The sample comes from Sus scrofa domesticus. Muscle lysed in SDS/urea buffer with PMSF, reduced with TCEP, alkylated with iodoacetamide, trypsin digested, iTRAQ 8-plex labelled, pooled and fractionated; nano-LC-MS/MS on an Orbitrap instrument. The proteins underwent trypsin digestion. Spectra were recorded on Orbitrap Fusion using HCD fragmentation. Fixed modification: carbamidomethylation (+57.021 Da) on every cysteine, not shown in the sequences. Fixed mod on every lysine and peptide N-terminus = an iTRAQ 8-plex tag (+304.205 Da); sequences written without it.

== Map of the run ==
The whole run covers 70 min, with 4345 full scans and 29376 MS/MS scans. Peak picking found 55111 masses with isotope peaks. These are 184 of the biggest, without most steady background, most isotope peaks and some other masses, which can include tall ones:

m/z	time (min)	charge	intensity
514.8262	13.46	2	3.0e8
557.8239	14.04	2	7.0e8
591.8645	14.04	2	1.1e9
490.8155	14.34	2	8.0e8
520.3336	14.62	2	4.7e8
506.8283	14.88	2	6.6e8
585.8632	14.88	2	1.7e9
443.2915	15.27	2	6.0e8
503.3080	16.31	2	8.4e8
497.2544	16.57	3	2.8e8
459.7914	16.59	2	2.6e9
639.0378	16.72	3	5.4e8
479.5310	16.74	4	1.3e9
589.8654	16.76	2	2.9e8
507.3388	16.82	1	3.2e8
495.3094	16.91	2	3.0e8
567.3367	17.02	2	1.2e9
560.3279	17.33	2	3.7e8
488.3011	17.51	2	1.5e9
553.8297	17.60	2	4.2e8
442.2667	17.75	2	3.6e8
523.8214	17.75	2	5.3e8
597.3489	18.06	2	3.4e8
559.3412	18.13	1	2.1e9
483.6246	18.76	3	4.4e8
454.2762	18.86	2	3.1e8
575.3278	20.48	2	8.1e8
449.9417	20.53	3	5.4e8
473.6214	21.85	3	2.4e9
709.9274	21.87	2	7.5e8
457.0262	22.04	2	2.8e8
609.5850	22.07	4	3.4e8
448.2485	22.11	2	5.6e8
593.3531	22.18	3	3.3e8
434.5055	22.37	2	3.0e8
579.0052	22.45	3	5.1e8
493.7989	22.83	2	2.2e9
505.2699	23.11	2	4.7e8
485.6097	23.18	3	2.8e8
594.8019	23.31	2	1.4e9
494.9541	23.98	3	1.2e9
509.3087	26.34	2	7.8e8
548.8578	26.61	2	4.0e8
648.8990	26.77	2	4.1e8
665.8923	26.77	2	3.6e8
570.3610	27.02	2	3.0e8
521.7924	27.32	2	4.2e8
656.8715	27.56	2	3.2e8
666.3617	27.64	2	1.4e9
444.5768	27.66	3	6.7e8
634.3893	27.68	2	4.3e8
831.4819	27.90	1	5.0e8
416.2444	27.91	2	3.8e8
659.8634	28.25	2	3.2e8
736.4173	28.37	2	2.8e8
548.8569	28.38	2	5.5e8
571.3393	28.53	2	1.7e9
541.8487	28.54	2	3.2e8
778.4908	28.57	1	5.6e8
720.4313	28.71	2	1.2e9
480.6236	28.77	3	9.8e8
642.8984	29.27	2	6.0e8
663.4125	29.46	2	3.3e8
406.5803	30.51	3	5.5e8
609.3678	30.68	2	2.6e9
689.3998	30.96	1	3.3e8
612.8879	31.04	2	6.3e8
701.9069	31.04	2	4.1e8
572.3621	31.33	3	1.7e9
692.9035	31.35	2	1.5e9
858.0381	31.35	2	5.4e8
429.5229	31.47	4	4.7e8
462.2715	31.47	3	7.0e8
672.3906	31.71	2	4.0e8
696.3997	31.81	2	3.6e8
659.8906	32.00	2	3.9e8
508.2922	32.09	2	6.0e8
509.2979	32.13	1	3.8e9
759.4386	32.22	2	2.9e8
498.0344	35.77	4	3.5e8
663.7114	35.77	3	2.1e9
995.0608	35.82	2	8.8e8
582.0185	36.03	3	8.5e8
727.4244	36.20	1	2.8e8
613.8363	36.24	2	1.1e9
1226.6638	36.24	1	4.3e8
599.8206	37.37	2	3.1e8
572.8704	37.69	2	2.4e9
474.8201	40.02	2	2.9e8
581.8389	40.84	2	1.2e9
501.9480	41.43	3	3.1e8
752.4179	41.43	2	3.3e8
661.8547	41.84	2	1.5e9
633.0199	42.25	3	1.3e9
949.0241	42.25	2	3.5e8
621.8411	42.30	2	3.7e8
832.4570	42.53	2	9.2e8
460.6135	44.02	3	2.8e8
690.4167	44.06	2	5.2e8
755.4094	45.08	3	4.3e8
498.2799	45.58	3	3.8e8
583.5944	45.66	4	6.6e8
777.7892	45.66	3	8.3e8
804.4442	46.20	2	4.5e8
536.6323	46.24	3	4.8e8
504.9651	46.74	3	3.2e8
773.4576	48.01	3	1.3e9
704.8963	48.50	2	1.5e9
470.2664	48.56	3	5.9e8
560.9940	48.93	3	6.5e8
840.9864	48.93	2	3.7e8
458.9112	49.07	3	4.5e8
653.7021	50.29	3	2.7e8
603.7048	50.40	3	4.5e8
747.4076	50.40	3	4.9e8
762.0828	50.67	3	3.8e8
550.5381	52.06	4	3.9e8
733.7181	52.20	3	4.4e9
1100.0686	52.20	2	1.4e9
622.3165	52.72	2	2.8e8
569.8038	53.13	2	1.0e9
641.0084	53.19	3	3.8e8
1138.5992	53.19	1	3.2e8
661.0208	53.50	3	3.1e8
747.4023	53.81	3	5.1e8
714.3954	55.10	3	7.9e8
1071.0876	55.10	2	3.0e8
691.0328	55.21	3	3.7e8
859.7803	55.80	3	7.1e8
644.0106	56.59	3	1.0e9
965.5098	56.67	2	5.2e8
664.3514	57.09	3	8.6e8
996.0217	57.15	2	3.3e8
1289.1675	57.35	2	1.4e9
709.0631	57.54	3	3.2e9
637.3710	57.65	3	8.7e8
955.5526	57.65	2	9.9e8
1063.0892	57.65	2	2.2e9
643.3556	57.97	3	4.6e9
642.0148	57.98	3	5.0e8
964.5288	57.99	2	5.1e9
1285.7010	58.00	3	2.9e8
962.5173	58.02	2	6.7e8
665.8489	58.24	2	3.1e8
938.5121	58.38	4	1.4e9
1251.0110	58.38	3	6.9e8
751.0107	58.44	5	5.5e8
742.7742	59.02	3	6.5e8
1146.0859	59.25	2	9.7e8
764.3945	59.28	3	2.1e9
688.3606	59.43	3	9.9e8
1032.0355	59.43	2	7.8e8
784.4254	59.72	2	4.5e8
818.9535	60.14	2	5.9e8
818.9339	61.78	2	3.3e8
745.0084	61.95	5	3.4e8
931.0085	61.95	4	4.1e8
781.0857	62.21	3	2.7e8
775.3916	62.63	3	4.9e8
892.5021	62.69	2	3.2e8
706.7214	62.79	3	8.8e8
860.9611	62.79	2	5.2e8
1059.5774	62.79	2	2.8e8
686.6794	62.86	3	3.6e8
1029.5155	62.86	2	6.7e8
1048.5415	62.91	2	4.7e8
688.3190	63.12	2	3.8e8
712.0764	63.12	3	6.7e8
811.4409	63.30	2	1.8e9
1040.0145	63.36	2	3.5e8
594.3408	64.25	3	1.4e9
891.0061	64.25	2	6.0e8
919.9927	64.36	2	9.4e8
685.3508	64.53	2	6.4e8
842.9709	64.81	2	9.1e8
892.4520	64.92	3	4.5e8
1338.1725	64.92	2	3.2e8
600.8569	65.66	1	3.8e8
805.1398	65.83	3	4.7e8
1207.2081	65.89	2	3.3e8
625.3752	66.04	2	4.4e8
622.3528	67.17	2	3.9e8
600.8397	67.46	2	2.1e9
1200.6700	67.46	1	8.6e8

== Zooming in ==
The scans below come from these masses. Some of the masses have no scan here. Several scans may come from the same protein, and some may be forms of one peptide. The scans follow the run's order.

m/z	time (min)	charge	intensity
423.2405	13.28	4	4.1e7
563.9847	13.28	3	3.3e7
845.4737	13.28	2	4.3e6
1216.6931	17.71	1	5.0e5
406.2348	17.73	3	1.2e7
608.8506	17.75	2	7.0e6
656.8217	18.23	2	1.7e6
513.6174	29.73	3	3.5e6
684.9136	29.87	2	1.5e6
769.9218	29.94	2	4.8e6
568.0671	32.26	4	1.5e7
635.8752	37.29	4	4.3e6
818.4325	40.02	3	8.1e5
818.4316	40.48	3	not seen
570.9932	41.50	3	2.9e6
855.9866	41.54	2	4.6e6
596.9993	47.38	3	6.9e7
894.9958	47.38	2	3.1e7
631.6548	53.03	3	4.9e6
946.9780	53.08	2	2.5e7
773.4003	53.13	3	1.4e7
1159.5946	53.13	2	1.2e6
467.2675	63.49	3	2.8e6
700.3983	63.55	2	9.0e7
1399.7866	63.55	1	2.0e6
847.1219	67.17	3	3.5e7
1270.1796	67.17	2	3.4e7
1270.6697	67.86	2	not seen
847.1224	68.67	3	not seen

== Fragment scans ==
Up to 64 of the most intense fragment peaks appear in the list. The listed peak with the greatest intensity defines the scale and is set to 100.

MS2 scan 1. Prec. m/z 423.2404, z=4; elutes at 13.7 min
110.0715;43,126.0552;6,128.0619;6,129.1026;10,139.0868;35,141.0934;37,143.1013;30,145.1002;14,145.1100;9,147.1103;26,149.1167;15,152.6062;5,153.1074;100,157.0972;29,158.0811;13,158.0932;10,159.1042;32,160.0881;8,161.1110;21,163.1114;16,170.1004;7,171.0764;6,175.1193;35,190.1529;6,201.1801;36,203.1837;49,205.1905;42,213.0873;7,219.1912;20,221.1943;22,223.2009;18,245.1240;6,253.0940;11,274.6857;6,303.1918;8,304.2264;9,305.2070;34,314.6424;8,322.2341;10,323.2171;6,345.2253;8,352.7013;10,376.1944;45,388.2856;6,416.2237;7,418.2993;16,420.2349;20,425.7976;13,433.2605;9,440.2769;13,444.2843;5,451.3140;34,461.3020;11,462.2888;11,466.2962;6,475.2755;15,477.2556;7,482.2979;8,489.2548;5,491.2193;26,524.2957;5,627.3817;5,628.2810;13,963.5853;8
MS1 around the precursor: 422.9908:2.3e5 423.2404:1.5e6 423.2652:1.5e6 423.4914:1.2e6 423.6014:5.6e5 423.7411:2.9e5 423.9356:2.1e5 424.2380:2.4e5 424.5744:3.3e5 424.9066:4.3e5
Explained peaks: 110.0715 = immonium H | 158.0932 = y1-NH3 | 160.0881 = y3^2 | 175.1193 = y1 | 245.1240 = y2-NH3 | 314.6424 = y6^2 | 376.1944 = y4 | 418.2993 = b1 | 425.7976 = b2^2 | 491.2193 = y5 | 628.2810 = y6
Top candidate: LKPDHDGGSR - 0.99
Source protein: Titin (A0A480SN35)

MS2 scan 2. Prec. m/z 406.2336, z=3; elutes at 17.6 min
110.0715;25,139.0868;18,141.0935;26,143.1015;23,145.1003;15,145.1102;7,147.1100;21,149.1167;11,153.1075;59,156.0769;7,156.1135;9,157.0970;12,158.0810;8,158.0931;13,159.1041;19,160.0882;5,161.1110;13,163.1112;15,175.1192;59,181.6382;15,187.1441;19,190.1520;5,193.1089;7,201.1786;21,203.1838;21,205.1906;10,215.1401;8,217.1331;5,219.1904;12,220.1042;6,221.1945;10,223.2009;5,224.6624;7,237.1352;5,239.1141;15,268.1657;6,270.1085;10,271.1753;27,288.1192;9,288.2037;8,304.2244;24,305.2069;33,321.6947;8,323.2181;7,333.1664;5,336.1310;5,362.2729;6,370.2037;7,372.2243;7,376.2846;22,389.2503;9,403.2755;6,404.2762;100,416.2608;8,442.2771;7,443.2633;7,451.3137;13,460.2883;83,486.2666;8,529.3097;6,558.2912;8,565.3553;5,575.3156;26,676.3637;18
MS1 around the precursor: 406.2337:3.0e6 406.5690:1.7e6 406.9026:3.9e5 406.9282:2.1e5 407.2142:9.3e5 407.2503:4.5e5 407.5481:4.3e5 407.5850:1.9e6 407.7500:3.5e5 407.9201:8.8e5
Explained peaks: 110.0715 = immonium H | 158.0931 = y1-NH3 | 175.1192 = y1 | 187.1441 = TI-CO internal | 215.1401 = TI internal | 239.1141 = HT internal | 270.1085 = TN[+0.9840]A-H2O internal | 271.1753 = b2^2 | 288.1192 = TN[+0.9840]A internal | 288.2037 = y2 | 321.6947 = b3^2 | 370.2037 = b4-H2O^2 | 372.2243 = y3-NH3 | 376.2846 = a1 | 389.2503 = y3 | 442.2771 = y4-H2O | 443.2633 = y4-NH3 | 460.2883 = y4 | 558.2912 = y5-NH3 | 575.3156 = y5 | 676.3637 = y6
Top candidate: VHTN[+0.9840]ATIR - 0.99
Source protein: Titin (A0A480SN35)

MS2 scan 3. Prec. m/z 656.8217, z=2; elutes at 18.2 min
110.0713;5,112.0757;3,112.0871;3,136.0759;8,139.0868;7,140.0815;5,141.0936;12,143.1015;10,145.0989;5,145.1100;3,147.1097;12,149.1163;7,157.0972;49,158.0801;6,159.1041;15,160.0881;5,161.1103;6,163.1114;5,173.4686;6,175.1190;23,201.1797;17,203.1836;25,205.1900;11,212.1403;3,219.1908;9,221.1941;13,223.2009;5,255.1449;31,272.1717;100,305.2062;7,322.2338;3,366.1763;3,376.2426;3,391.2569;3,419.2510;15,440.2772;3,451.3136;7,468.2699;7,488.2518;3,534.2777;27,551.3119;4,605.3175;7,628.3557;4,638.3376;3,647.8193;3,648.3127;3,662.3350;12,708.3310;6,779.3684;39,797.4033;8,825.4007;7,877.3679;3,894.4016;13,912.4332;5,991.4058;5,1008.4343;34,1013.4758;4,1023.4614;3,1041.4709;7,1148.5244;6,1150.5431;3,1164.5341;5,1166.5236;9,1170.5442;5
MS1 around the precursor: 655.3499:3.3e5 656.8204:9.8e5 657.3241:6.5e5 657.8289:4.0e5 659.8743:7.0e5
Explained peaks: 112.0871 = immonium R-NH3 | 136.0759 = immonium Y | 175.1190 = y1 | 255.1449 = y2-NH3 | 272.1717 = y2 | 391.2569 = a1 | 419.2510 = b1 | 488.2518 = y4 | 534.2777 = b2 | 605.3175 = b3 | 647.8193 = p-H2O^2 | 648.3127 = p-NH3^2 | 662.3350 = b4 | 708.3310 = y6 | 779.3684 = y7 | 797.4033 = a5 | 825.4007 = b5 | 877.3679 = y8-NH3 | 894.4016 = y8 | 912.4332 = b6 | 1013.4758 = a7 | 1023.4614 = b7-H2O | 1041.4709 = b7
Top candidate: NDAGYSEPR - 0.99
Source protein: Titin (A0A480SN35)

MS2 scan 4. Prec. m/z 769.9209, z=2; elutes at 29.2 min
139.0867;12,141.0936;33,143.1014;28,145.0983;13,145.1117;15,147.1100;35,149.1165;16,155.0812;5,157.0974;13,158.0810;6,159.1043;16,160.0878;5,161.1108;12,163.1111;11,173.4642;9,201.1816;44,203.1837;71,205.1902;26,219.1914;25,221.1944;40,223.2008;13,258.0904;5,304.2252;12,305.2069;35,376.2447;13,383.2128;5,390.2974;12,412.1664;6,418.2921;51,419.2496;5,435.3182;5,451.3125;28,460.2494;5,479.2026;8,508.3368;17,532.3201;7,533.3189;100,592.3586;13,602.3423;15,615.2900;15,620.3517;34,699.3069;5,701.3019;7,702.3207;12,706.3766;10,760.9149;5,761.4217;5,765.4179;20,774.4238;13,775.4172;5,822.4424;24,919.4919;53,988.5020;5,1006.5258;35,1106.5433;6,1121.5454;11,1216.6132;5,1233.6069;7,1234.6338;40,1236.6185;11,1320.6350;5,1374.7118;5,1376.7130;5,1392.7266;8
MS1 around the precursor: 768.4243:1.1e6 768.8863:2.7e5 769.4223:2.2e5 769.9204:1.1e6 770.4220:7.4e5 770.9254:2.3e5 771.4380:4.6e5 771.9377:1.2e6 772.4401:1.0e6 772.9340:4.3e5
Explained peaks: 383.2128 = y4^2 | 390.2974 = a1 | 418.2921 = b1 | 451.3125 = y1 | 460.2494 = y6^2 | 508.3368 = y2 | 533.3189 = b2 | 592.3586 = a3 | 602.3423 = b3-H2O | 620.3517 = b3 | 760.9149 = p-H2O^2 | 761.4217 = p-H2O^2 13C | 765.4179 = y4 | 774.4238 = b5 | 822.4424 = y5 | 919.4919 = y6 | 1006.5258 = y7 | 1121.5454 = y8
Top candidate: LDSPGPCGK - 0.99
Source protein: Titin (A0A480SN35)

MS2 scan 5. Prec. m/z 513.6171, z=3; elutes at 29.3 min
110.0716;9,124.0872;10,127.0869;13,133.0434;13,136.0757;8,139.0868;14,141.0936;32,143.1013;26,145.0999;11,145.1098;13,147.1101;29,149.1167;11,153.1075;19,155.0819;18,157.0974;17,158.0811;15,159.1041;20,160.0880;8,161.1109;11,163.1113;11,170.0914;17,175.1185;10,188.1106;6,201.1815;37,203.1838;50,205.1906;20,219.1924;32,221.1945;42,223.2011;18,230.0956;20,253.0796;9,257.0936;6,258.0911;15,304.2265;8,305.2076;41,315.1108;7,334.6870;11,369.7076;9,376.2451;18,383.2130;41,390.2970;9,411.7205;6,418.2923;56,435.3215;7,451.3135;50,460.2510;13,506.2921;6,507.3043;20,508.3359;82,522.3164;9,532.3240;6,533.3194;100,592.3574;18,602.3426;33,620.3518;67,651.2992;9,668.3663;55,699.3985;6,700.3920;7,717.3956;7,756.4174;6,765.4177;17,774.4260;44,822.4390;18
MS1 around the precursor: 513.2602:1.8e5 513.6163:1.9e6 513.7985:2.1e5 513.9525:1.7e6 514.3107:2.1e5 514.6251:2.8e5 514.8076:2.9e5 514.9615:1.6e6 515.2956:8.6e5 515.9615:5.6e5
The same neutral mass as scan 4, at another charge and at about the same time. Recurring here: scan 4's b3, b5, y1, y2, y4, y4^2, y5 and y6^2.
Explained peaks: 127.0869 = PG-CO internal | 133.0434 = immonium C(cam) | 155.0819 = PG internal | 230.0956 = PC-CO internal | 258.0911 = PC internal | 315.1108 = GPC internal | 334.6870 = y3^2 | 383.2130 = y4^2 | 390.2970 = a1 | 411.7205 = y5^2 | 418.2923 = b1 | 451.3135 = y1 | 460.2510 = y6^2 | 508.3359 = y2 | 533.3194 = b2 | 592.3574 = a3 | 602.3426 = b3-H2O | 620.3518 = b3 | 668.3663 = y3 | 699.3985 = b4-H2O | 756.4174 = b5-H2O | 765.4177 = y4 | 774.4260 = b5 | 822.4390 = y5
Top candidate: LDSPGPCGK - 0.99
Source protein: Titin (A0A480SN35)

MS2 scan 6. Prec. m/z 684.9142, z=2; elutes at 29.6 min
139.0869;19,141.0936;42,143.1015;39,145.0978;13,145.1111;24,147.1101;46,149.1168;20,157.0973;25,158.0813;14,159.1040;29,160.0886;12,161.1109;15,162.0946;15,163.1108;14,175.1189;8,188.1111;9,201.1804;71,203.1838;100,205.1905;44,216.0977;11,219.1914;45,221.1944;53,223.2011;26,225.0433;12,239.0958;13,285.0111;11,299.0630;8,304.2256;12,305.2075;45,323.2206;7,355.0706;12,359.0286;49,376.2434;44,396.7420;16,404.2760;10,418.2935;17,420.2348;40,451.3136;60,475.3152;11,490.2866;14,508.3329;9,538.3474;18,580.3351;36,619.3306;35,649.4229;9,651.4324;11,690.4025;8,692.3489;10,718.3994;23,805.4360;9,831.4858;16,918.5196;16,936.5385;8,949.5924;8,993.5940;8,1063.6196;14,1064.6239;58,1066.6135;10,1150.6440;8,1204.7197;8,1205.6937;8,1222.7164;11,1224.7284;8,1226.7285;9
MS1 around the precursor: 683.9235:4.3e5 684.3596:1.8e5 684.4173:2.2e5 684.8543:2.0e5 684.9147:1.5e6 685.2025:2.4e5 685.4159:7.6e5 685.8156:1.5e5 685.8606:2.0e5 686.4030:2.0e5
Explained peaks: 376.2434 = b1 | 451.3136 = y1 | 490.2866 = b2 | 538.3474 = y2 | 619.3306 = b3 | 651.4324 = y3 | 690.4025 = a4 | 718.3994 = b4 | 831.4858 = b5 | 918.5196 = b6 | 993.5940 = y6
Top candidate: ANEVISK - 0.75; another sequence or form - 0.25
Source protein: T-complex protein 1 subunit theta (A0A480YFM9), if the peptide is right

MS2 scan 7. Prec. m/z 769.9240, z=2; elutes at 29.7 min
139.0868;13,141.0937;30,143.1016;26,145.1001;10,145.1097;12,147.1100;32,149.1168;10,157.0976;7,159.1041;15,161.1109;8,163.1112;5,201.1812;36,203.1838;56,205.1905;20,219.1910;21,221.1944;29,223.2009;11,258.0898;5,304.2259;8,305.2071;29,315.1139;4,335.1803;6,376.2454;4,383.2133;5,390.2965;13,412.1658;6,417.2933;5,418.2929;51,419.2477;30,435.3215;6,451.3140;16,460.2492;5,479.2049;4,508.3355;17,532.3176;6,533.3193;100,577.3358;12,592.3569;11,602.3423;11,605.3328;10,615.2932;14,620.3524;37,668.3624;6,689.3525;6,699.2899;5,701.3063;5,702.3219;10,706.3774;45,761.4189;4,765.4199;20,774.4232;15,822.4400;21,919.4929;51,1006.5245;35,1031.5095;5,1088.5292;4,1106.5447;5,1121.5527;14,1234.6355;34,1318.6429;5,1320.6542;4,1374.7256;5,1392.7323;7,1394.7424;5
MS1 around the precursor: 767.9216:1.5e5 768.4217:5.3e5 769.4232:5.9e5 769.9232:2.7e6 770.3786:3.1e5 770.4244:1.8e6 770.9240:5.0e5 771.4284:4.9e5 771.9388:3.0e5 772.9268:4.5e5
Same neutral mass as scan 5, at another charge and at about the same time. Recurring here: that scan's b5, y1, y2, y3, y4, y4^2, y5 and y6^2.
Explained peaks: 258.0898 = PC internal | 383.2133 = y4^2 | 390.2965 = a1 | 412.1658 = PGPC internal | 418.2929 = b1 | 451.3140 = y1 | 460.2492 = y6^2 | 508.3355 = y2 | 533.3193 = b2 | 592.3569 = a3 | 602.3423 = b3-H2O | 620.3524 = b3 | 668.3624 = y3 | 765.4199 = y4 | 774.4232 = b5 | 822.4400 = y5 | 919.4929 = y6 | 1006.5245 = y7 | 1031.5095 = b7 | 1088.5292 = b8 | 1121.5527 = y8
Top candidate: LDSPGPCGK - 0.99
Source protein: Titin (A0A480SN35)

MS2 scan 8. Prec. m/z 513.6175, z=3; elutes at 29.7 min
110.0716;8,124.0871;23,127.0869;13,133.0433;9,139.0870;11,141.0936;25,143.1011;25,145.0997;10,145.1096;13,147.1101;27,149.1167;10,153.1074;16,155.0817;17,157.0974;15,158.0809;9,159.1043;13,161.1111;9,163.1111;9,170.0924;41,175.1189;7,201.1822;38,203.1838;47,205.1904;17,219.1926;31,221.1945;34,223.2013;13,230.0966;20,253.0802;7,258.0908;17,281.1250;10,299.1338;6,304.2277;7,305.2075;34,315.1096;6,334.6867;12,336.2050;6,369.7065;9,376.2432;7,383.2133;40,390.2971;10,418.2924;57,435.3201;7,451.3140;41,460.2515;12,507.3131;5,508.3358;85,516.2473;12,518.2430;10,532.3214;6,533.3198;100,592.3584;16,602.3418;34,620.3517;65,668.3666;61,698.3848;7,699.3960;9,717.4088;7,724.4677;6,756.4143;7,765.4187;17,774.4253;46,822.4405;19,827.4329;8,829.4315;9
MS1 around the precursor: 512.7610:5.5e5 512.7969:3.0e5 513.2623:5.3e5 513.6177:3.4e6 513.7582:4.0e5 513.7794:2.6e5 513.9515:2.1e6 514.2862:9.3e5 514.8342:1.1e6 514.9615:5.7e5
Same precursor as scan 5 and at about the same time. The peaks in common include scan 5's y1, y2, y3, y3^2, y4, y4^2, y5 and y6^2.
Explained peaks: 127.0869 = PG-CO internal | 133.0433 = immonium C(cam) | 155.0817 = PG internal | 230.0966 = PC-CO internal | 258.0908 = PC internal | 315.1096 = GPC internal | 334.6867 = y3^2 | 383.2133 = y4^2 | 390.2971 = a1 | 418.2924 = b1 | 451.3140 = y1 | 460.2515 = y6^2 | 508.3358 = y2 | 533.3198 = b2 | 592.3584 = a3 | 602.3418 = b3-H2O | 620.3517 = b3 | 668.3666 = y3 | 699.3960 = b4-H2O | 717.4088 = b4 | 756.4143 = b5-H2O | 765.4187 = y4 | 774.4253 = b5 | 822.4405 = y5
Top candidate: LDSPGPCGK - 0.99
Source protein: Titin (A0A480SN35)

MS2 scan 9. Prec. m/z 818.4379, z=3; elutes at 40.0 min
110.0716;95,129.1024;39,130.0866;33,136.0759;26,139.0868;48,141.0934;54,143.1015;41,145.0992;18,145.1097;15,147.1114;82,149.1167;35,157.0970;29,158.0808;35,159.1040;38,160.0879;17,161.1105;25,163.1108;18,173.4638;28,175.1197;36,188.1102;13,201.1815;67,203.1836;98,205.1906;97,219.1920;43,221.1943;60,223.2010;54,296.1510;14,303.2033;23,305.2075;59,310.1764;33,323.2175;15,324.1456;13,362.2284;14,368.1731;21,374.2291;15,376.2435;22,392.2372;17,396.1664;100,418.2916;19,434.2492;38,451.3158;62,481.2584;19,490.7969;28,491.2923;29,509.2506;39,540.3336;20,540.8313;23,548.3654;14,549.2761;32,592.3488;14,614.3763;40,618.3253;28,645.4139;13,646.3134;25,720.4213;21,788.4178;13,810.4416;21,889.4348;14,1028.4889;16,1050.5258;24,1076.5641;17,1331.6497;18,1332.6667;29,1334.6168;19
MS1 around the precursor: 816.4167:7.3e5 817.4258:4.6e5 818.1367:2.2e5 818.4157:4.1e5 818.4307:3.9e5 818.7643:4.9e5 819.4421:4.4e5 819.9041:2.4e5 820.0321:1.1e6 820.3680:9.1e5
Explained peaks: 136.0759 = immonium Y | 434.2492 = b1 | 451.3158 = y1 | 490.7969 = b3^2 | 540.3336 = b4^2 | 540.8313 = b4^2 13C | 614.3763 = y2 | 889.4348 = y4
Top candidate: ENKVPCLDCN[+0.9840]YK - 0.40; ENKVPCLDCNYK at M+1 - 0.10; another sequence or form - 0.50
Source protein: Titin (A0A480SN35), if the peptide is right

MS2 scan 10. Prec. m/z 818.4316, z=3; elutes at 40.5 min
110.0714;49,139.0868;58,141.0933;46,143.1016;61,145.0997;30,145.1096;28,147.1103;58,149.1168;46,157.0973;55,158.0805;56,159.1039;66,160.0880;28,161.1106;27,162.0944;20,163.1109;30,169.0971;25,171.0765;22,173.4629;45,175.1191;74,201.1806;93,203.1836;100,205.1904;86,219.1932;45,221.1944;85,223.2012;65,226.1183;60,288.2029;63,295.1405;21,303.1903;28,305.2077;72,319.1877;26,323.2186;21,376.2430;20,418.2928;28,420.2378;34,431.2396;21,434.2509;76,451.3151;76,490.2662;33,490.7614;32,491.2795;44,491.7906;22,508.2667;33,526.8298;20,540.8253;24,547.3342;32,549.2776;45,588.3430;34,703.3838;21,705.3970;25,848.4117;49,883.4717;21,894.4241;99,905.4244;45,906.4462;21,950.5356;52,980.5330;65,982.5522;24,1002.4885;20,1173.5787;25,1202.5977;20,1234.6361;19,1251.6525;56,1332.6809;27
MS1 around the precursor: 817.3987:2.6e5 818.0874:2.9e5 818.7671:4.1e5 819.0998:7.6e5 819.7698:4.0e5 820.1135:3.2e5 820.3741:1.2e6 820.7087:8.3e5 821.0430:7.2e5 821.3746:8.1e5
Explained peaks: -
Top candidate: no peptide assigned

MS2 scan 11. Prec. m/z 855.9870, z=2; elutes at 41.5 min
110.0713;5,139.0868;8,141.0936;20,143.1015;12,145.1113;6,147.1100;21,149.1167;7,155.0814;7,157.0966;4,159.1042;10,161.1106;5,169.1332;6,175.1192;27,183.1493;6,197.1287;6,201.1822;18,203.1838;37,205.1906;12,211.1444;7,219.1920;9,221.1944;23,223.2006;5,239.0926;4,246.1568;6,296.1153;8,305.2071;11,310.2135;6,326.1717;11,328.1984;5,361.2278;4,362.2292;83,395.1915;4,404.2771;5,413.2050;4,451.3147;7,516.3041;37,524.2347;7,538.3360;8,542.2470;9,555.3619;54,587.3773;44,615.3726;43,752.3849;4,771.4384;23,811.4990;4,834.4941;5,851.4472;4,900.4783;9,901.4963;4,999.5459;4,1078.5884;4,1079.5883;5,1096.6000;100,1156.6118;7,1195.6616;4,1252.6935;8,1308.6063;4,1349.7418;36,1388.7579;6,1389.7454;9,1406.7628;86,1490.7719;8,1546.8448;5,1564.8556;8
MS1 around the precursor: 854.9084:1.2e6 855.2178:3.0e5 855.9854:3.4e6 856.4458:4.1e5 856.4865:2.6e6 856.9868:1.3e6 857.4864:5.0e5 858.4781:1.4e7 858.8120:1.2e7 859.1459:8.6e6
Explained peaks: 155.0814 = PG internal | 157.0966 = GV internal | 169.1332 = VP-CO internal | 175.1192 = y1 | 183.1493 = PI-CO internal | 197.1287 = VP internal | 211.1444 = PI internal | 246.1568 = y2 | 310.2135 = PIV internal | 326.1717 = PVE internal | 328.1984 = y3-NH3 | 362.2292 = b1 | 413.2050 = PVES internal | 516.3041 = b3 | 538.3360 = y5-NH3 | 542.2470 = PVESE internal | 555.3619 = y5 | 587.3773 = a4 | 615.3726 = b4 | 771.4384 = y7 | 811.4990 = b6 | 900.4783 = y8 | 999.5459 = y9 | 1078.5884 = y10-H2O | 1079.5883 = y10-NH3 | 1096.6000 = y10 | 1156.6118 = b9 | 1195.6616 = y11 | 1252.6935 = y12 | 1349.7418 = y13
Top candidate: GPGVPVESEPIVAR - 0.99
Source protein: Titin (A0A480SN35)

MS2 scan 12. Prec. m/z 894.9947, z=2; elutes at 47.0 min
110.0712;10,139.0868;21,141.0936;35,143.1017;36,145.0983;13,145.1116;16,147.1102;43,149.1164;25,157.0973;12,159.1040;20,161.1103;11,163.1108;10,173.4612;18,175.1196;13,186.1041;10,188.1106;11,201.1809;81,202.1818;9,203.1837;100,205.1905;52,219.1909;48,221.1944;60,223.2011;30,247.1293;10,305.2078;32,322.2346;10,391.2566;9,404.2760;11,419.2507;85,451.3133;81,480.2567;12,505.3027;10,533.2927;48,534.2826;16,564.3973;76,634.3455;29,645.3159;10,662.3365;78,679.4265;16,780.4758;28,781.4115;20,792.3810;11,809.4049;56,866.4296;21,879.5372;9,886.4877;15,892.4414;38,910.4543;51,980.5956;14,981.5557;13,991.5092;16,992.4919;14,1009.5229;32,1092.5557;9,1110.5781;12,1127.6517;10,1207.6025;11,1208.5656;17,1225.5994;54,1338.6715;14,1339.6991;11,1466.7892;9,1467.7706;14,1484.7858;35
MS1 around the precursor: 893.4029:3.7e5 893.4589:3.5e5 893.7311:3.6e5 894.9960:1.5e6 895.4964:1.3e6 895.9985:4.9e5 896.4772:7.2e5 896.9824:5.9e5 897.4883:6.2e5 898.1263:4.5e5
Explained peaks: 391.2566 = a1 | 419.2507 = b1 | 451.3133 = y1 | 505.3027 = a2 | 533.2927 = b2 | 564.3973 = y2 | 634.3455 = a3 | 645.3159 = b3-NH3 | 662.3365 = b3 | 679.4265 = y3 | 780.4758 = y4 | 781.4115 = a4 | 792.3810 = b4-NH3 | 809.4049 = b4 | 879.5372 = y5 | 886.4877 = p-NH3^2 | 892.4414 = b5-H2O | 910.4543 = b5 | 980.5956 = y6 | 991.5092 = b6-H2O | 992.4919 = b6-NH3 | 1009.5229 = b6 | 1092.5557 = b7-H2O | 1110.5781 = b7 | 1127.6517 = y7 | 1207.6025 = b8-H2O | 1208.5656 = b8-NH3 | 1225.5994 = b8 | 1338.6715 = b9
Top candidate: NNEFTVTDLK - 0.99
Source protein: Titin (A0A480SN35)

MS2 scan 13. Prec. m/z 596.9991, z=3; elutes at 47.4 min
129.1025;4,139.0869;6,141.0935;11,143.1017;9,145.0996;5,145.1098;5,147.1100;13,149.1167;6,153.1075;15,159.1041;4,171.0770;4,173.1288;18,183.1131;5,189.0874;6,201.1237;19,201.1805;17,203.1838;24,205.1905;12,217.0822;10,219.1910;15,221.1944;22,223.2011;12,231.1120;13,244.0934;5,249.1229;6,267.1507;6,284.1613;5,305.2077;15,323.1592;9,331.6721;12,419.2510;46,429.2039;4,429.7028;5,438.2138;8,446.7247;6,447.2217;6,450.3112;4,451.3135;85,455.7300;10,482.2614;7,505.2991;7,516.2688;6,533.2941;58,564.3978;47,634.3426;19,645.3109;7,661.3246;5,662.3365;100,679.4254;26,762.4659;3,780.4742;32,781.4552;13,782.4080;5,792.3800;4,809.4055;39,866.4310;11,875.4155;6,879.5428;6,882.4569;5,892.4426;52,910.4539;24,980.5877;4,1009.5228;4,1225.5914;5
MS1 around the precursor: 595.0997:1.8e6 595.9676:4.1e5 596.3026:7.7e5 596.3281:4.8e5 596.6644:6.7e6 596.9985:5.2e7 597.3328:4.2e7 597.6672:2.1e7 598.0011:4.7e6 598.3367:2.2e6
The same neutral mass as scan 12, in a different charge state and at about the same time. The peaks in common include scan 12's b6, b8, y1, y2, y3, y4, y5 and y6.
Explained peaks: 173.1288 = TV-CO internal | 183.1131 = TV-H2O internal | 189.0874 = TD-CO internal | 201.1237 = TV internal | 217.0822 = TD internal | 231.1120 = FT-H2O internal | 244.0934 = NE internal | 249.1229 = FT internal | 419.2510 = b1 | 451.3135 = y1 | 505.2991 = a2 | 516.2688 = b2-NH3 | 533.2941 = b2 | 564.3978 = y2 | 634.3426 = a3 | 645.3109 = b3-NH3 | 662.3365 = b3 | 679.4254 = y3 | 762.4659 = y4-H2O | 780.4742 = y4 | 792.3800 = b4-NH3 | 809.4055 = b4 | 879.5428 = y5 | 882.4569 = a5 | 892.4426 = b5-H2O | 910.4539 = b5 | 980.5877 = y6 | 1009.5228 = b6 | 1225.5914 = b8
Top candidate: NNEFTVTDLK - 0.99
Source protein: Titin (A0A480SN35)

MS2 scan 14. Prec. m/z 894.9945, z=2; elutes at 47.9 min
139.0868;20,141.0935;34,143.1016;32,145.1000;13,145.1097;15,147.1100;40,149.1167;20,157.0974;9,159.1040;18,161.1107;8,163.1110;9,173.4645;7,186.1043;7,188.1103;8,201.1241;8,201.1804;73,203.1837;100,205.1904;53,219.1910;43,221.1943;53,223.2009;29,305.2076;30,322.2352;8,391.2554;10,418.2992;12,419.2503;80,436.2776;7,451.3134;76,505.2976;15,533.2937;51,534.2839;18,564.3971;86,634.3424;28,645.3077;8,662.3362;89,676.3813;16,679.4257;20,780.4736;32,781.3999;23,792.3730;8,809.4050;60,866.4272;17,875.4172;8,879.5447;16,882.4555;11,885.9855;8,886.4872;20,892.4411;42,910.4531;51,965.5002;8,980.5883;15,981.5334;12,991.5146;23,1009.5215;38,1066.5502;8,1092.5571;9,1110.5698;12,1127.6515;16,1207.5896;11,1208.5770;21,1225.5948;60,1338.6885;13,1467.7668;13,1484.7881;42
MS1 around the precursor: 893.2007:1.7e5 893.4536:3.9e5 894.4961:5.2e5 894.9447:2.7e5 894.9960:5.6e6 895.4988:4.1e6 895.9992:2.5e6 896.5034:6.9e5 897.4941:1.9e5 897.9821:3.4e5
Same precursor as scan 12. The peaks in common include that scan's b9, y1, y2, y3, y4, y5, y6 and y7.
Explained peaks: 201.1241 = TV internal | 391.2554 = a1 | 419.2503 = b1 | 451.3134 = y1 | 505.2976 = a2 | 533.2937 = b2 | 564.3971 = y2 | 634.3424 = a3 | 645.3077 = b3-NH3 | 662.3362 = b3 | 679.4257 = y3 | 780.4736 = y4 | 792.3730 = b4-NH3 | 809.4050 = b4 | 879.5447 = y5 | 882.4555 = a5 | 885.9855 = p-H2O^2 | 886.4872 = p-NH3^2 | 892.4411 = b5-H2O | 910.4531 = b5 | 980.5883 = y6 | 991.5146 = b6-H2O | 1009.5215 = b6 | 1092.5571 = b7-H2O | 1110.5698 = b7 | 1127.6515 = y7 | 1207.5896 = b8-H2O | 1208.5770 = b8-NH3 | 1225.5948 = b8 | 1338.6885 = b9
Top candidate: NNEFTVTDLK - 0.99
Source protein: Titin (A0A480SN35)

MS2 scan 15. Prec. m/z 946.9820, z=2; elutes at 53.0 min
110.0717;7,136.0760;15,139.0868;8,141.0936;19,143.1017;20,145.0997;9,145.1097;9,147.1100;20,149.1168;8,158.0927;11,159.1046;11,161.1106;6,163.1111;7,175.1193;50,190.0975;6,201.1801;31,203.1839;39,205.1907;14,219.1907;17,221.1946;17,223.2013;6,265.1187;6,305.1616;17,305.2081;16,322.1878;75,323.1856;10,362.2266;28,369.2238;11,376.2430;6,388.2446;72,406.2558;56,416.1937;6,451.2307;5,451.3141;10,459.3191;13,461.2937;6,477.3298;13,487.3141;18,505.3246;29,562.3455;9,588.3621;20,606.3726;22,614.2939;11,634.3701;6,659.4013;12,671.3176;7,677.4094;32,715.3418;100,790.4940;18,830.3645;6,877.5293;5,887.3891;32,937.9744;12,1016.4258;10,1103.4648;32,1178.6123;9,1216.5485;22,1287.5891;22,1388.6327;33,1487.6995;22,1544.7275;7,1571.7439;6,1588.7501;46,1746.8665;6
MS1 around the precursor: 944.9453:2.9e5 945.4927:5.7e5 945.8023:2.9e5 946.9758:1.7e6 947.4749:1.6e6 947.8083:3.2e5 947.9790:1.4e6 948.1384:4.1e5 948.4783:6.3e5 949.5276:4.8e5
Explained peaks: 136.0760 = immonium Y | 158.0927 = y1-NH3 | 175.1193 = y1 | 265.1187 = TY internal | 305.1616 = y2-NH3 | 322.1878 = y2 | 406.2558 = b1 | 451.2307 = y3 | 477.3298 = a2 | 487.3141 = b2-H2O | 505.3246 = b2 | 588.3621 = b3-H2O | 606.3726 = b3 | 614.2939 = y4 | 659.4013 = b4-H2O | 677.4094 = b4 | 715.3418 = y5 | 790.4940 = b5 | 830.3645 = y6 | 877.5293 = b6 | 887.3891 = y7 | 937.9744 = p-H2O^2 | 1016.4258 = y8 | 1103.4648 = y9 | 1178.6123 = b9 | 1216.5485 = y10 | 1287.5891 = y11 | 1388.6327 = y12 | 1487.6995 = y13
Top candidate: TVTALSEGDTYEFR - 0.99
Source protein: Titin (A0A480SN35)

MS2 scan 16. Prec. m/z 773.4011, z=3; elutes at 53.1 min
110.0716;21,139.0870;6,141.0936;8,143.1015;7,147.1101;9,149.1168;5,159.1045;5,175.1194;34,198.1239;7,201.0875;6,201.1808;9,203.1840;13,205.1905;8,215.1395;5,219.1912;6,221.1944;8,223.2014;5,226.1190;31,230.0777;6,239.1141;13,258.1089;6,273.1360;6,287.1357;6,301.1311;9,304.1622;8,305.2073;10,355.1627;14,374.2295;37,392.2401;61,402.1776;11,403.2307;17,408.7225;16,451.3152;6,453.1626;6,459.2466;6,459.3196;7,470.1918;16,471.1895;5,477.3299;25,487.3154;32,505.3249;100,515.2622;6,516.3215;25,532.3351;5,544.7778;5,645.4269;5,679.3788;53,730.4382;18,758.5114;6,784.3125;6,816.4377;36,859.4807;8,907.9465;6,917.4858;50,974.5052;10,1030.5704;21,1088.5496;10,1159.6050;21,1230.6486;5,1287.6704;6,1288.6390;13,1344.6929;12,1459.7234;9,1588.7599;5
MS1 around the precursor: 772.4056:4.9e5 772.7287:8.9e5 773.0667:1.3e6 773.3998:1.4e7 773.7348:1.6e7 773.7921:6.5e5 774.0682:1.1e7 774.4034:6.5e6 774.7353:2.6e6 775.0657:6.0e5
Explained peaks: 110.0716 = immonium H | 175.1194 = y1 | 198.1239 = PQ-CO internal | 201.0875 = AE internal | 215.1395 = IT internal | 226.1190 = PQ internal | 230.0777 = DGG internal | 239.1141 = TH internal | 258.1089 = QE internal | 273.1360 = HY-CO internal | 287.1357 = y2-NH3 | 301.1311 = HY internal | 304.1622 = y2 | 355.1627 = PQE internal | 402.1776 = THY internal | 403.2307 = y3 | 408.7225 = y6^2 | 459.2466 = y7^2 | 470.1918 = PQED internal | 477.3299 = a2 | 487.3154 = b2-H2O | 505.3249 = b2 | 515.2622 = ITHY internal | 679.3788 = y5 | 730.4382 = b4 | 816.4377 = y6 | 859.4807 = b5 | 917.4858 = y7 | 974.5052 = b6 | 1030.5704 = y8 | 1088.5496 = b8 | 1159.6050 = p^2 | 1230.6486 = y10 | 1287.6704 = y11 | 1288.6390 = b10 | 1344.6929 = y12 | 1459.7234 = y13 | 1588.7599 = y14
Top candidate: SLPQEDGGAEITHYIVER - 0.99
Source protein: Titin (A0A480SN35)

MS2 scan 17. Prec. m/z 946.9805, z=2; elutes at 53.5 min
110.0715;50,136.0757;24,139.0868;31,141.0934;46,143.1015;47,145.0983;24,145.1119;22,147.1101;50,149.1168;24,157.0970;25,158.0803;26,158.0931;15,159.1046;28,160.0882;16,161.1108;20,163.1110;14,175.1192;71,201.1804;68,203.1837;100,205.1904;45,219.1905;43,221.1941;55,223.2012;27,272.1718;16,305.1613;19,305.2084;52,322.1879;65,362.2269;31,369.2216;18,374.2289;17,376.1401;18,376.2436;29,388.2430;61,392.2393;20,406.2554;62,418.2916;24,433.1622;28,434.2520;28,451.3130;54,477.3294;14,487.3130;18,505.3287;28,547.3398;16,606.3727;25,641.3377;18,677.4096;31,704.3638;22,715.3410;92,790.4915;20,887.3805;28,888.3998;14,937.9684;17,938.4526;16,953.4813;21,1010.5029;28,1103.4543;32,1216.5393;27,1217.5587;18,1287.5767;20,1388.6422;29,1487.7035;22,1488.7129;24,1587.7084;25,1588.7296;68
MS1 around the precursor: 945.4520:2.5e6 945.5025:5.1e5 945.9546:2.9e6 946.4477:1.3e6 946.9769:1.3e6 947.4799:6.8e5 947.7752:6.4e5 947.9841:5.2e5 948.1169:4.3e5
Same precursor as scan 15 and at about the same time. Recurring here: that scan's y2, y5, y7, y9, y10, y11, y12 and y13.
Explained peaks: 136.0757 = immonium Y | 158.0931 = y1-NH3 | 175.1192 = y1 | 305.1613 = y2-NH3 | 305.2084 = cleaved tag | 322.1879 = y2 | 406.2554 = b1 | 477.3294 = a2 | 487.3130 = b2-H2O | 505.3287 = b2 | 606.3727 = b3 | 677.4096 = b4 | 715.3410 = y5 | 790.4915 = b5 | 887.3805 = y7 | 937.9684 = p-H2O^2 | 938.4526 = p-NH3^2 | 1103.4543 = y9 | 1216.5393 = y10 | 1287.5767 = y11 | 1388.6422 = y12 | 1487.7035 = y13 | 1488.7129 = y13 13C
Top candidate: TVTALSEGDTYEFR - 0.99
Source protein: Titin (A0A480SN35)

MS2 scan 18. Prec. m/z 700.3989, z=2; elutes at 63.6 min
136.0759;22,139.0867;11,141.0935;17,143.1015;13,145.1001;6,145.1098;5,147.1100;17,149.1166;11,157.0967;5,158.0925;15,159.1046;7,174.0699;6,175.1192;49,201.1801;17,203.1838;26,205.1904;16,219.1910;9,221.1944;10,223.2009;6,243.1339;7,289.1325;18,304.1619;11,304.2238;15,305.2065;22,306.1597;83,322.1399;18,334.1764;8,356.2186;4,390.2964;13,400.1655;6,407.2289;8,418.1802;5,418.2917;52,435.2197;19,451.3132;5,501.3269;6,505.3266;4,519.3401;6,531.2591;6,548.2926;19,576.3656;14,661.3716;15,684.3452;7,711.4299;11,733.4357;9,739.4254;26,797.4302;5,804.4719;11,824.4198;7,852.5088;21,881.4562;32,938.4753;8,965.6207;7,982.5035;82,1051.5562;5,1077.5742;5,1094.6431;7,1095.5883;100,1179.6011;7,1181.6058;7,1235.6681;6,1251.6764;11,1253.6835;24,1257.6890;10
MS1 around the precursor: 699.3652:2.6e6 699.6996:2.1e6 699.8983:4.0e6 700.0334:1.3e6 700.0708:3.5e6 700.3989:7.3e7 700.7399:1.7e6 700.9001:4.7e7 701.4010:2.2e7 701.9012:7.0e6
Explained peaks: 136.0759 = immonium Y | 158.0925 = y1-NH3 | 175.1192 = y1 | 243.1339 = LE internal | 289.1325 = y2-NH3 | 306.1597 = y2 | 322.1399 = TGY internal | 334.1764 = GYL internal | 356.2186 = LLE internal | 390.2964 = a1 | 418.1802 = y3-NH3 | 418.2917 = b1 | 501.3269 = b2-H2O | 519.3401 = b2 | 531.2591 = y4-NH3 | 548.2926 = y4 | 576.3656 = b3 | 661.3716 = y5 | 711.4299 = a4 | 739.4254 = b4 | 852.5088 = b5 | 881.4562 = y7 | 982.5035 = y8 | 1094.6431 = b7
Top candidate: ITGYLLEMR - 0.99
Source protein: Titin (A0A480SN35)

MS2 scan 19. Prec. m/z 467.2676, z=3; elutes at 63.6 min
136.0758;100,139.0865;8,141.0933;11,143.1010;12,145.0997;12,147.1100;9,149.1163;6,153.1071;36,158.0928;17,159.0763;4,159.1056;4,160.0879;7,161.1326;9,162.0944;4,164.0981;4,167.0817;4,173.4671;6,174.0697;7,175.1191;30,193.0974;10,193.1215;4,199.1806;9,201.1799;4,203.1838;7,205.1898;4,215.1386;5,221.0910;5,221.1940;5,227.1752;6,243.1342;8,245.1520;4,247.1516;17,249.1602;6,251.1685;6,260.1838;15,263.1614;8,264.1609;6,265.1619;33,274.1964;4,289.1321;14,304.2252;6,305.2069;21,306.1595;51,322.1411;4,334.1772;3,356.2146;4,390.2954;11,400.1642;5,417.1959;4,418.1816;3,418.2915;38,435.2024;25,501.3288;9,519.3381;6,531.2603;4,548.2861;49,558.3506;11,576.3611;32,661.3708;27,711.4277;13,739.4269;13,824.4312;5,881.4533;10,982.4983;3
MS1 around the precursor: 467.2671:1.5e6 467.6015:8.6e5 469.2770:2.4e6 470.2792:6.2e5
Same neutral mass as scan 18, in a different charge state and at about the same time. The peaks in common include scan 18's b3, b4, y1, y2, y4, y5, y7 and y8.
Explained peaks: 136.0758 = immonium Y | 158.0928 = y1-NH3 | 159.0763 = TG internal | 175.1191 = y1 | 193.0974 = GY-CO internal | 199.1806 = LL-CO internal | 215.1386 = LE-CO internal | 221.0910 = GY internal | 227.1752 = LL internal | 243.1342 = LE internal | 289.1321 = y2-NH3 | 306.1595 = y2 | 322.1411 = TGY internal | 334.1772 = GYL internal | 356.2146 = LLE internal | 390.2954 = a1 | 417.1959 = y3-H2O | 418.1816 = y3-NH3 | 418.2915 = b1 | 435.2024 = y3 | 501.3288 = b2-H2O | 519.3381 = b2 | 531.2603 = y4-NH3 | 548.2861 = y4 | 558.3506 = b3-H2O | 576.3611 = b3 | 661.3708 = y5 | 711.4277 = a4 | 739.4269 = b4 | 824.4312 = y6 | 881.4533 = y7 | 982.4983 = y8
Top candidate: ITGYLLEMR - 0.99
Source protein: Titin (A0A480SN35)

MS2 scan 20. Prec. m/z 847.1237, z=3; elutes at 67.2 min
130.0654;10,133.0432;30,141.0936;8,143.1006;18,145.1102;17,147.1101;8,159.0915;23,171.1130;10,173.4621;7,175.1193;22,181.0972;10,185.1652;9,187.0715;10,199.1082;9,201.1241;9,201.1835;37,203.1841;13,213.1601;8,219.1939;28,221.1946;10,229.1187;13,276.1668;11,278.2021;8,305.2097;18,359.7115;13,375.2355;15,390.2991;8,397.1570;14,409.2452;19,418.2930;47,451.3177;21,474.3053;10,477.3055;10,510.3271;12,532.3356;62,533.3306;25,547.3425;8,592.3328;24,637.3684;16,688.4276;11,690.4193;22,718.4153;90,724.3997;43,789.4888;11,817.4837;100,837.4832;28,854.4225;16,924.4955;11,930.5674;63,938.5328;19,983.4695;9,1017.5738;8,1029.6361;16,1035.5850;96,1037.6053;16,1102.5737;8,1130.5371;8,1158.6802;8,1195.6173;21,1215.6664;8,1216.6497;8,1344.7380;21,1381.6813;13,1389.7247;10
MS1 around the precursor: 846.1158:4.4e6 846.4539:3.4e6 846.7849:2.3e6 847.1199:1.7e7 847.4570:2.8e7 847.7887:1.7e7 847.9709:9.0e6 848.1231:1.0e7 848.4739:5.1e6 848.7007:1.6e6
Explained peaks: 133.0432 = immonium C(cam) | 159.0915 = immonium W | 171.1130 = PT-CO internal | 175.1193 = y1 | 181.0972 = PT-H2O internal | 185.1652 = VI-CO internal | 187.0715 = EG internal | 199.1082 = PT internal | 201.1241 = LS internal | 213.1601 = VI internal | 229.1187 = VE internal | 276.1668 = y2 | 375.2355 = y3 | 390.2991 = a1 | 418.2930 = b1 | 474.3053 = y4 | 532.3356 = b2 | 637.3684 = y5 | 690.4193 = a3 | 718.4153 = b3 | 724.3997 = y6 | 789.4888 = a4 | 817.4837 = b4 | 837.4832 = y7 | 930.5674 = b5 | 938.5328 = y8 | 1017.5738 = y9-H2O | 1029.6361 = b6 | 1035.5850 = y9 | 1158.6802 = b7 | 1195.6173 = y10 | 1344.7380 = b9 | 1381.6813 = y12
Top candidate: LNWVIVEGECPTLSYVVTR - 0.99
Source protein: Titin (A0A480SN35)

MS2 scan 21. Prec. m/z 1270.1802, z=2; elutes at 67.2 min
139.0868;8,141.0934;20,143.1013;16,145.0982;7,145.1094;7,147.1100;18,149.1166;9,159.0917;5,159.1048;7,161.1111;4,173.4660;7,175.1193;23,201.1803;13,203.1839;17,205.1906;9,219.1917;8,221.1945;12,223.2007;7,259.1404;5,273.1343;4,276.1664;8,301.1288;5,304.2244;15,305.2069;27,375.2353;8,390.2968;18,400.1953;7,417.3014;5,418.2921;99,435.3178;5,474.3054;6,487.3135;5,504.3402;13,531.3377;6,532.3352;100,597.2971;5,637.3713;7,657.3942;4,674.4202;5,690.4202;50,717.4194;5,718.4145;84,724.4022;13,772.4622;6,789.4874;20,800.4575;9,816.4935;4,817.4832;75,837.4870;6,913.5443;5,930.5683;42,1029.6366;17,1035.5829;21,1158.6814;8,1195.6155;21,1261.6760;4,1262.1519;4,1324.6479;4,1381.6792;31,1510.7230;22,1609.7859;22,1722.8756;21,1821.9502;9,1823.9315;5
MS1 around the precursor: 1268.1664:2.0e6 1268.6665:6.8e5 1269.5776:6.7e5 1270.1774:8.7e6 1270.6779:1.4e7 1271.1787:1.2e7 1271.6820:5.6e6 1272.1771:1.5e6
Same neutral mass as scan 20, at another charge and at about the same time. The peaks in common include scan 20's y3, y4, y5, y6, y7, y9, y10 and y12.
Explained peaks: 159.0917 = immonium W | 175.1193 = y1 | 259.1404 = y2-NH3 | 273.1343 = NW-CO internal | 276.1664 = y2 | 301.1288 = NW internal | 375.2353 = y3 | 390.2968 = a1 | 400.1953 = NWV internal | 418.2921 = b1 | 474.3054 = y4 | 504.3402 = a2 | 532.3352 = b2 | 637.3713 = y5 | 690.4202 = a3 | 718.4145 = b3 | 724.4022 = y6 | 789.4874 = a4 | 800.4575 = b4-NH3 | 817.4832 = b4 | 837.4870 = y7 | 913.5443 = b5-NH3 | 930.5683 = b5 | 1029.6366 = b6 | 1035.5829 = y9 | 1158.6814 = b7 | 1195.6155 = y10 | 1261.6760 = p-NH3^2 | 1324.6479 = y11 | 1381.6792 = y12 | 1510.7230 = y13 | 1609.7859 = y14 | 1722.8756 = y15 | 1821.9502 = y16
Top candidate: LNWVIVEGECPTLSYVVTR - 0.99
Source protein: Titin (A0A480SN35)

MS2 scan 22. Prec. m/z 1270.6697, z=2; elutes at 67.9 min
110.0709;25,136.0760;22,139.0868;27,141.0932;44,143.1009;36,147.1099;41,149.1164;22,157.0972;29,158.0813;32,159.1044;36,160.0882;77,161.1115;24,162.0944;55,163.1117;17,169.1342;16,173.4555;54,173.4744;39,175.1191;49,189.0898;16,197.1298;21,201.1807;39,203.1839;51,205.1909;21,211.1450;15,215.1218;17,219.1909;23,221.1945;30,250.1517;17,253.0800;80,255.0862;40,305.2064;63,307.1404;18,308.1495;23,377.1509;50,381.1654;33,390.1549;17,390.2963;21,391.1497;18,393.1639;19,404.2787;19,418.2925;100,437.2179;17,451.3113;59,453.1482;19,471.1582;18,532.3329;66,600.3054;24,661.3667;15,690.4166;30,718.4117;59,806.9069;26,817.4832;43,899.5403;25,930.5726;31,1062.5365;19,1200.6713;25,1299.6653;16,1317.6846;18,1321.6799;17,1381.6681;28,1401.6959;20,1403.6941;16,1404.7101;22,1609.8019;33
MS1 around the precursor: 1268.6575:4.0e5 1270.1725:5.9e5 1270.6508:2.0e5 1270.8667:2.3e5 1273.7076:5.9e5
Explained peaks: 136.0760 = immonium Y | 175.1191 = y1 | 390.2963 = a1 | 418.2925 = b1 | 532.3329 = b2 | 690.4166 = a3 | 718.4117 = b3 | 817.4832 = b4 | 930.5726 = b5 | 1381.6681 = y12 | 1609.8019 = y14
Top candidate: LNWVIVEGECPTLSYVVTR at M+1 - 0.75; another sequence or form - 0.25
Source protein: Titin (A0A480SN35), if the peptide is right

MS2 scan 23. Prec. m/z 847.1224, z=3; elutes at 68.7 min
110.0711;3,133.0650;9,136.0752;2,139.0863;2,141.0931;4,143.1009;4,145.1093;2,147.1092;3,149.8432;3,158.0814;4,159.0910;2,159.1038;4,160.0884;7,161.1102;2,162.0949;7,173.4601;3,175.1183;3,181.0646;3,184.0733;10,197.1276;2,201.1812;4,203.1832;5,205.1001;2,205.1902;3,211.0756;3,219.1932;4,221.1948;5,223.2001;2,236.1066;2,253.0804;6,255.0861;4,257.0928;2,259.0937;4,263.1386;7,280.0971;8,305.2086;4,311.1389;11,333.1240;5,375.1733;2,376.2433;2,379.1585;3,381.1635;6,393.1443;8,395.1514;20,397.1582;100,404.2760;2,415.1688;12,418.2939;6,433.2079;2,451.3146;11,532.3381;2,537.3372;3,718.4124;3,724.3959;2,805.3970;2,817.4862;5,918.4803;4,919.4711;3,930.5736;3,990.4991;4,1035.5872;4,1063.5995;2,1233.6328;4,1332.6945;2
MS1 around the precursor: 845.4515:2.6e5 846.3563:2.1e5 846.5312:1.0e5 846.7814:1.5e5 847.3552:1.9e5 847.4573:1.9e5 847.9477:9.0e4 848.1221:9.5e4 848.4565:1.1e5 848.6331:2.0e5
Same neutral mass as scan 21, in a different charge state. Recurring here: scan 21's b1, b2, b3, b4, b5, y1, y6 and y9.
Explained peaks: 136.0752 = immonium Y | 159.0910 = immonium W | 175.1183 = y1 | 418.2939 = b1 | 532.3381 = b2 | 718.4124 = b3 | 724.3959 = y6 | 805.3970 = y14^2 | 817.4862 = b4 | 930.5736 = b5 | 1035.5872 = y9
Top candidate: LNWVIVEGECPTLSYVVTR - 0.90
Source protein: Titin (A0A480SN35)

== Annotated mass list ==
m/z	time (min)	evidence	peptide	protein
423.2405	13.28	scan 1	LKPDHDGGSR	Titin (A0A480SN35)
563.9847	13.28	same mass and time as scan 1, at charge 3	LKPDHDGGSR	Titin (A0A480SN35)
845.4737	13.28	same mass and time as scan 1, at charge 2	LKPDHDGGSR	Titin (A0A480SN35)
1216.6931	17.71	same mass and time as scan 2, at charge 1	VHTN[+0.9840]ATIR	Titin (A0A480SN35)
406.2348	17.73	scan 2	VHTN[+0.9840]ATIR	Titin (A0A480SN35)
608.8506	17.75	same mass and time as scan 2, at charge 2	VHTN[+0.9840]ATIR	Titin (A0A480SN35)
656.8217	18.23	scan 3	NDAGYSEPR	Titin (A0A480SN35)
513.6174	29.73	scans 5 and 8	LDSPGPCGK	Titin (A0A480SN35)
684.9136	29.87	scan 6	ANEVISK (uncertain)	T-complex protein 1 subunit theta (A0A480YFM9), if the peptide is right
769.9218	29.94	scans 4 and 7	LDSPGPCGK	Titin (A0A480SN35)
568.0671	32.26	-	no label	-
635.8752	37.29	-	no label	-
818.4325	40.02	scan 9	ENKVPCLDCN[+0.9840]YK (only a guess)	Titin (A0A480SN35), if the peptide is right
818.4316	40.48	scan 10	no label	-
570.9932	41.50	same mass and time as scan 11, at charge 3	GPGVPVESEPIVAR	Titin (A0A480SN35)
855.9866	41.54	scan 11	GPGVPVESEPIVAR	Titin (A0A480SN35)
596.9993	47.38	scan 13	NNEFTVTDLK	Titin (A0A480SN35)
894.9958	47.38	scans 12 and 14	NNEFTVTDLK	Titin (A0A480SN35)
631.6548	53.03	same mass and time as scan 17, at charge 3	TVTALSEGDTYEFR	Titin (A0A480SN35)
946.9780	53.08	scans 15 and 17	TVTALSEGDTYEFR	Titin (A0A480SN35)
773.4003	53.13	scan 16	SLPQEDGGAEITHYIVER	Titin (A0A480SN35)
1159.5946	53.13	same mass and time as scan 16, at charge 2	SLPQEDGGAEITHYIVER	Titin (A0A480SN35)
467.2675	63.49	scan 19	ITGYLLEMR	Titin (A0A480SN35)
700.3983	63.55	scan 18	ITGYLLEMR	Titin (A0A480SN35)
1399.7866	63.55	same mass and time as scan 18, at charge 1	ITGYLLEMR	Titin (A0A480SN35)
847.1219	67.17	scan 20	LNWVIVEGECPTLSYVVTR	Titin (A0A480SN35)
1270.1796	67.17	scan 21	LNWVIVEGECPTLSYVVTR	Titin (A0A480SN35)
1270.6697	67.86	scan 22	LNWVIVEGECPTLSYVVTR at M+1 (uncertain)	Titin (A0A480SN35), if the peptide is right
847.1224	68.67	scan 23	LNWVIVEGECPTLSYVVTR	Titin (A0A480SN35)

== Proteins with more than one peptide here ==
- Scans 1, 2, 3, 4, 5, 7, 8, 11, 12, 13, 14, 15, 16, 17, 18, 19, 20, 21 and 23: 10 peptides of Titin (A0A480SN35). These scans cover residues 23342-23360, 23397-23405, 23777-23790, 23913-23921, 23937-23954, 23960-23978, 23996-24009 and 24166-24183 of its 28113 residues. Scans 9 and 22 may belong here too.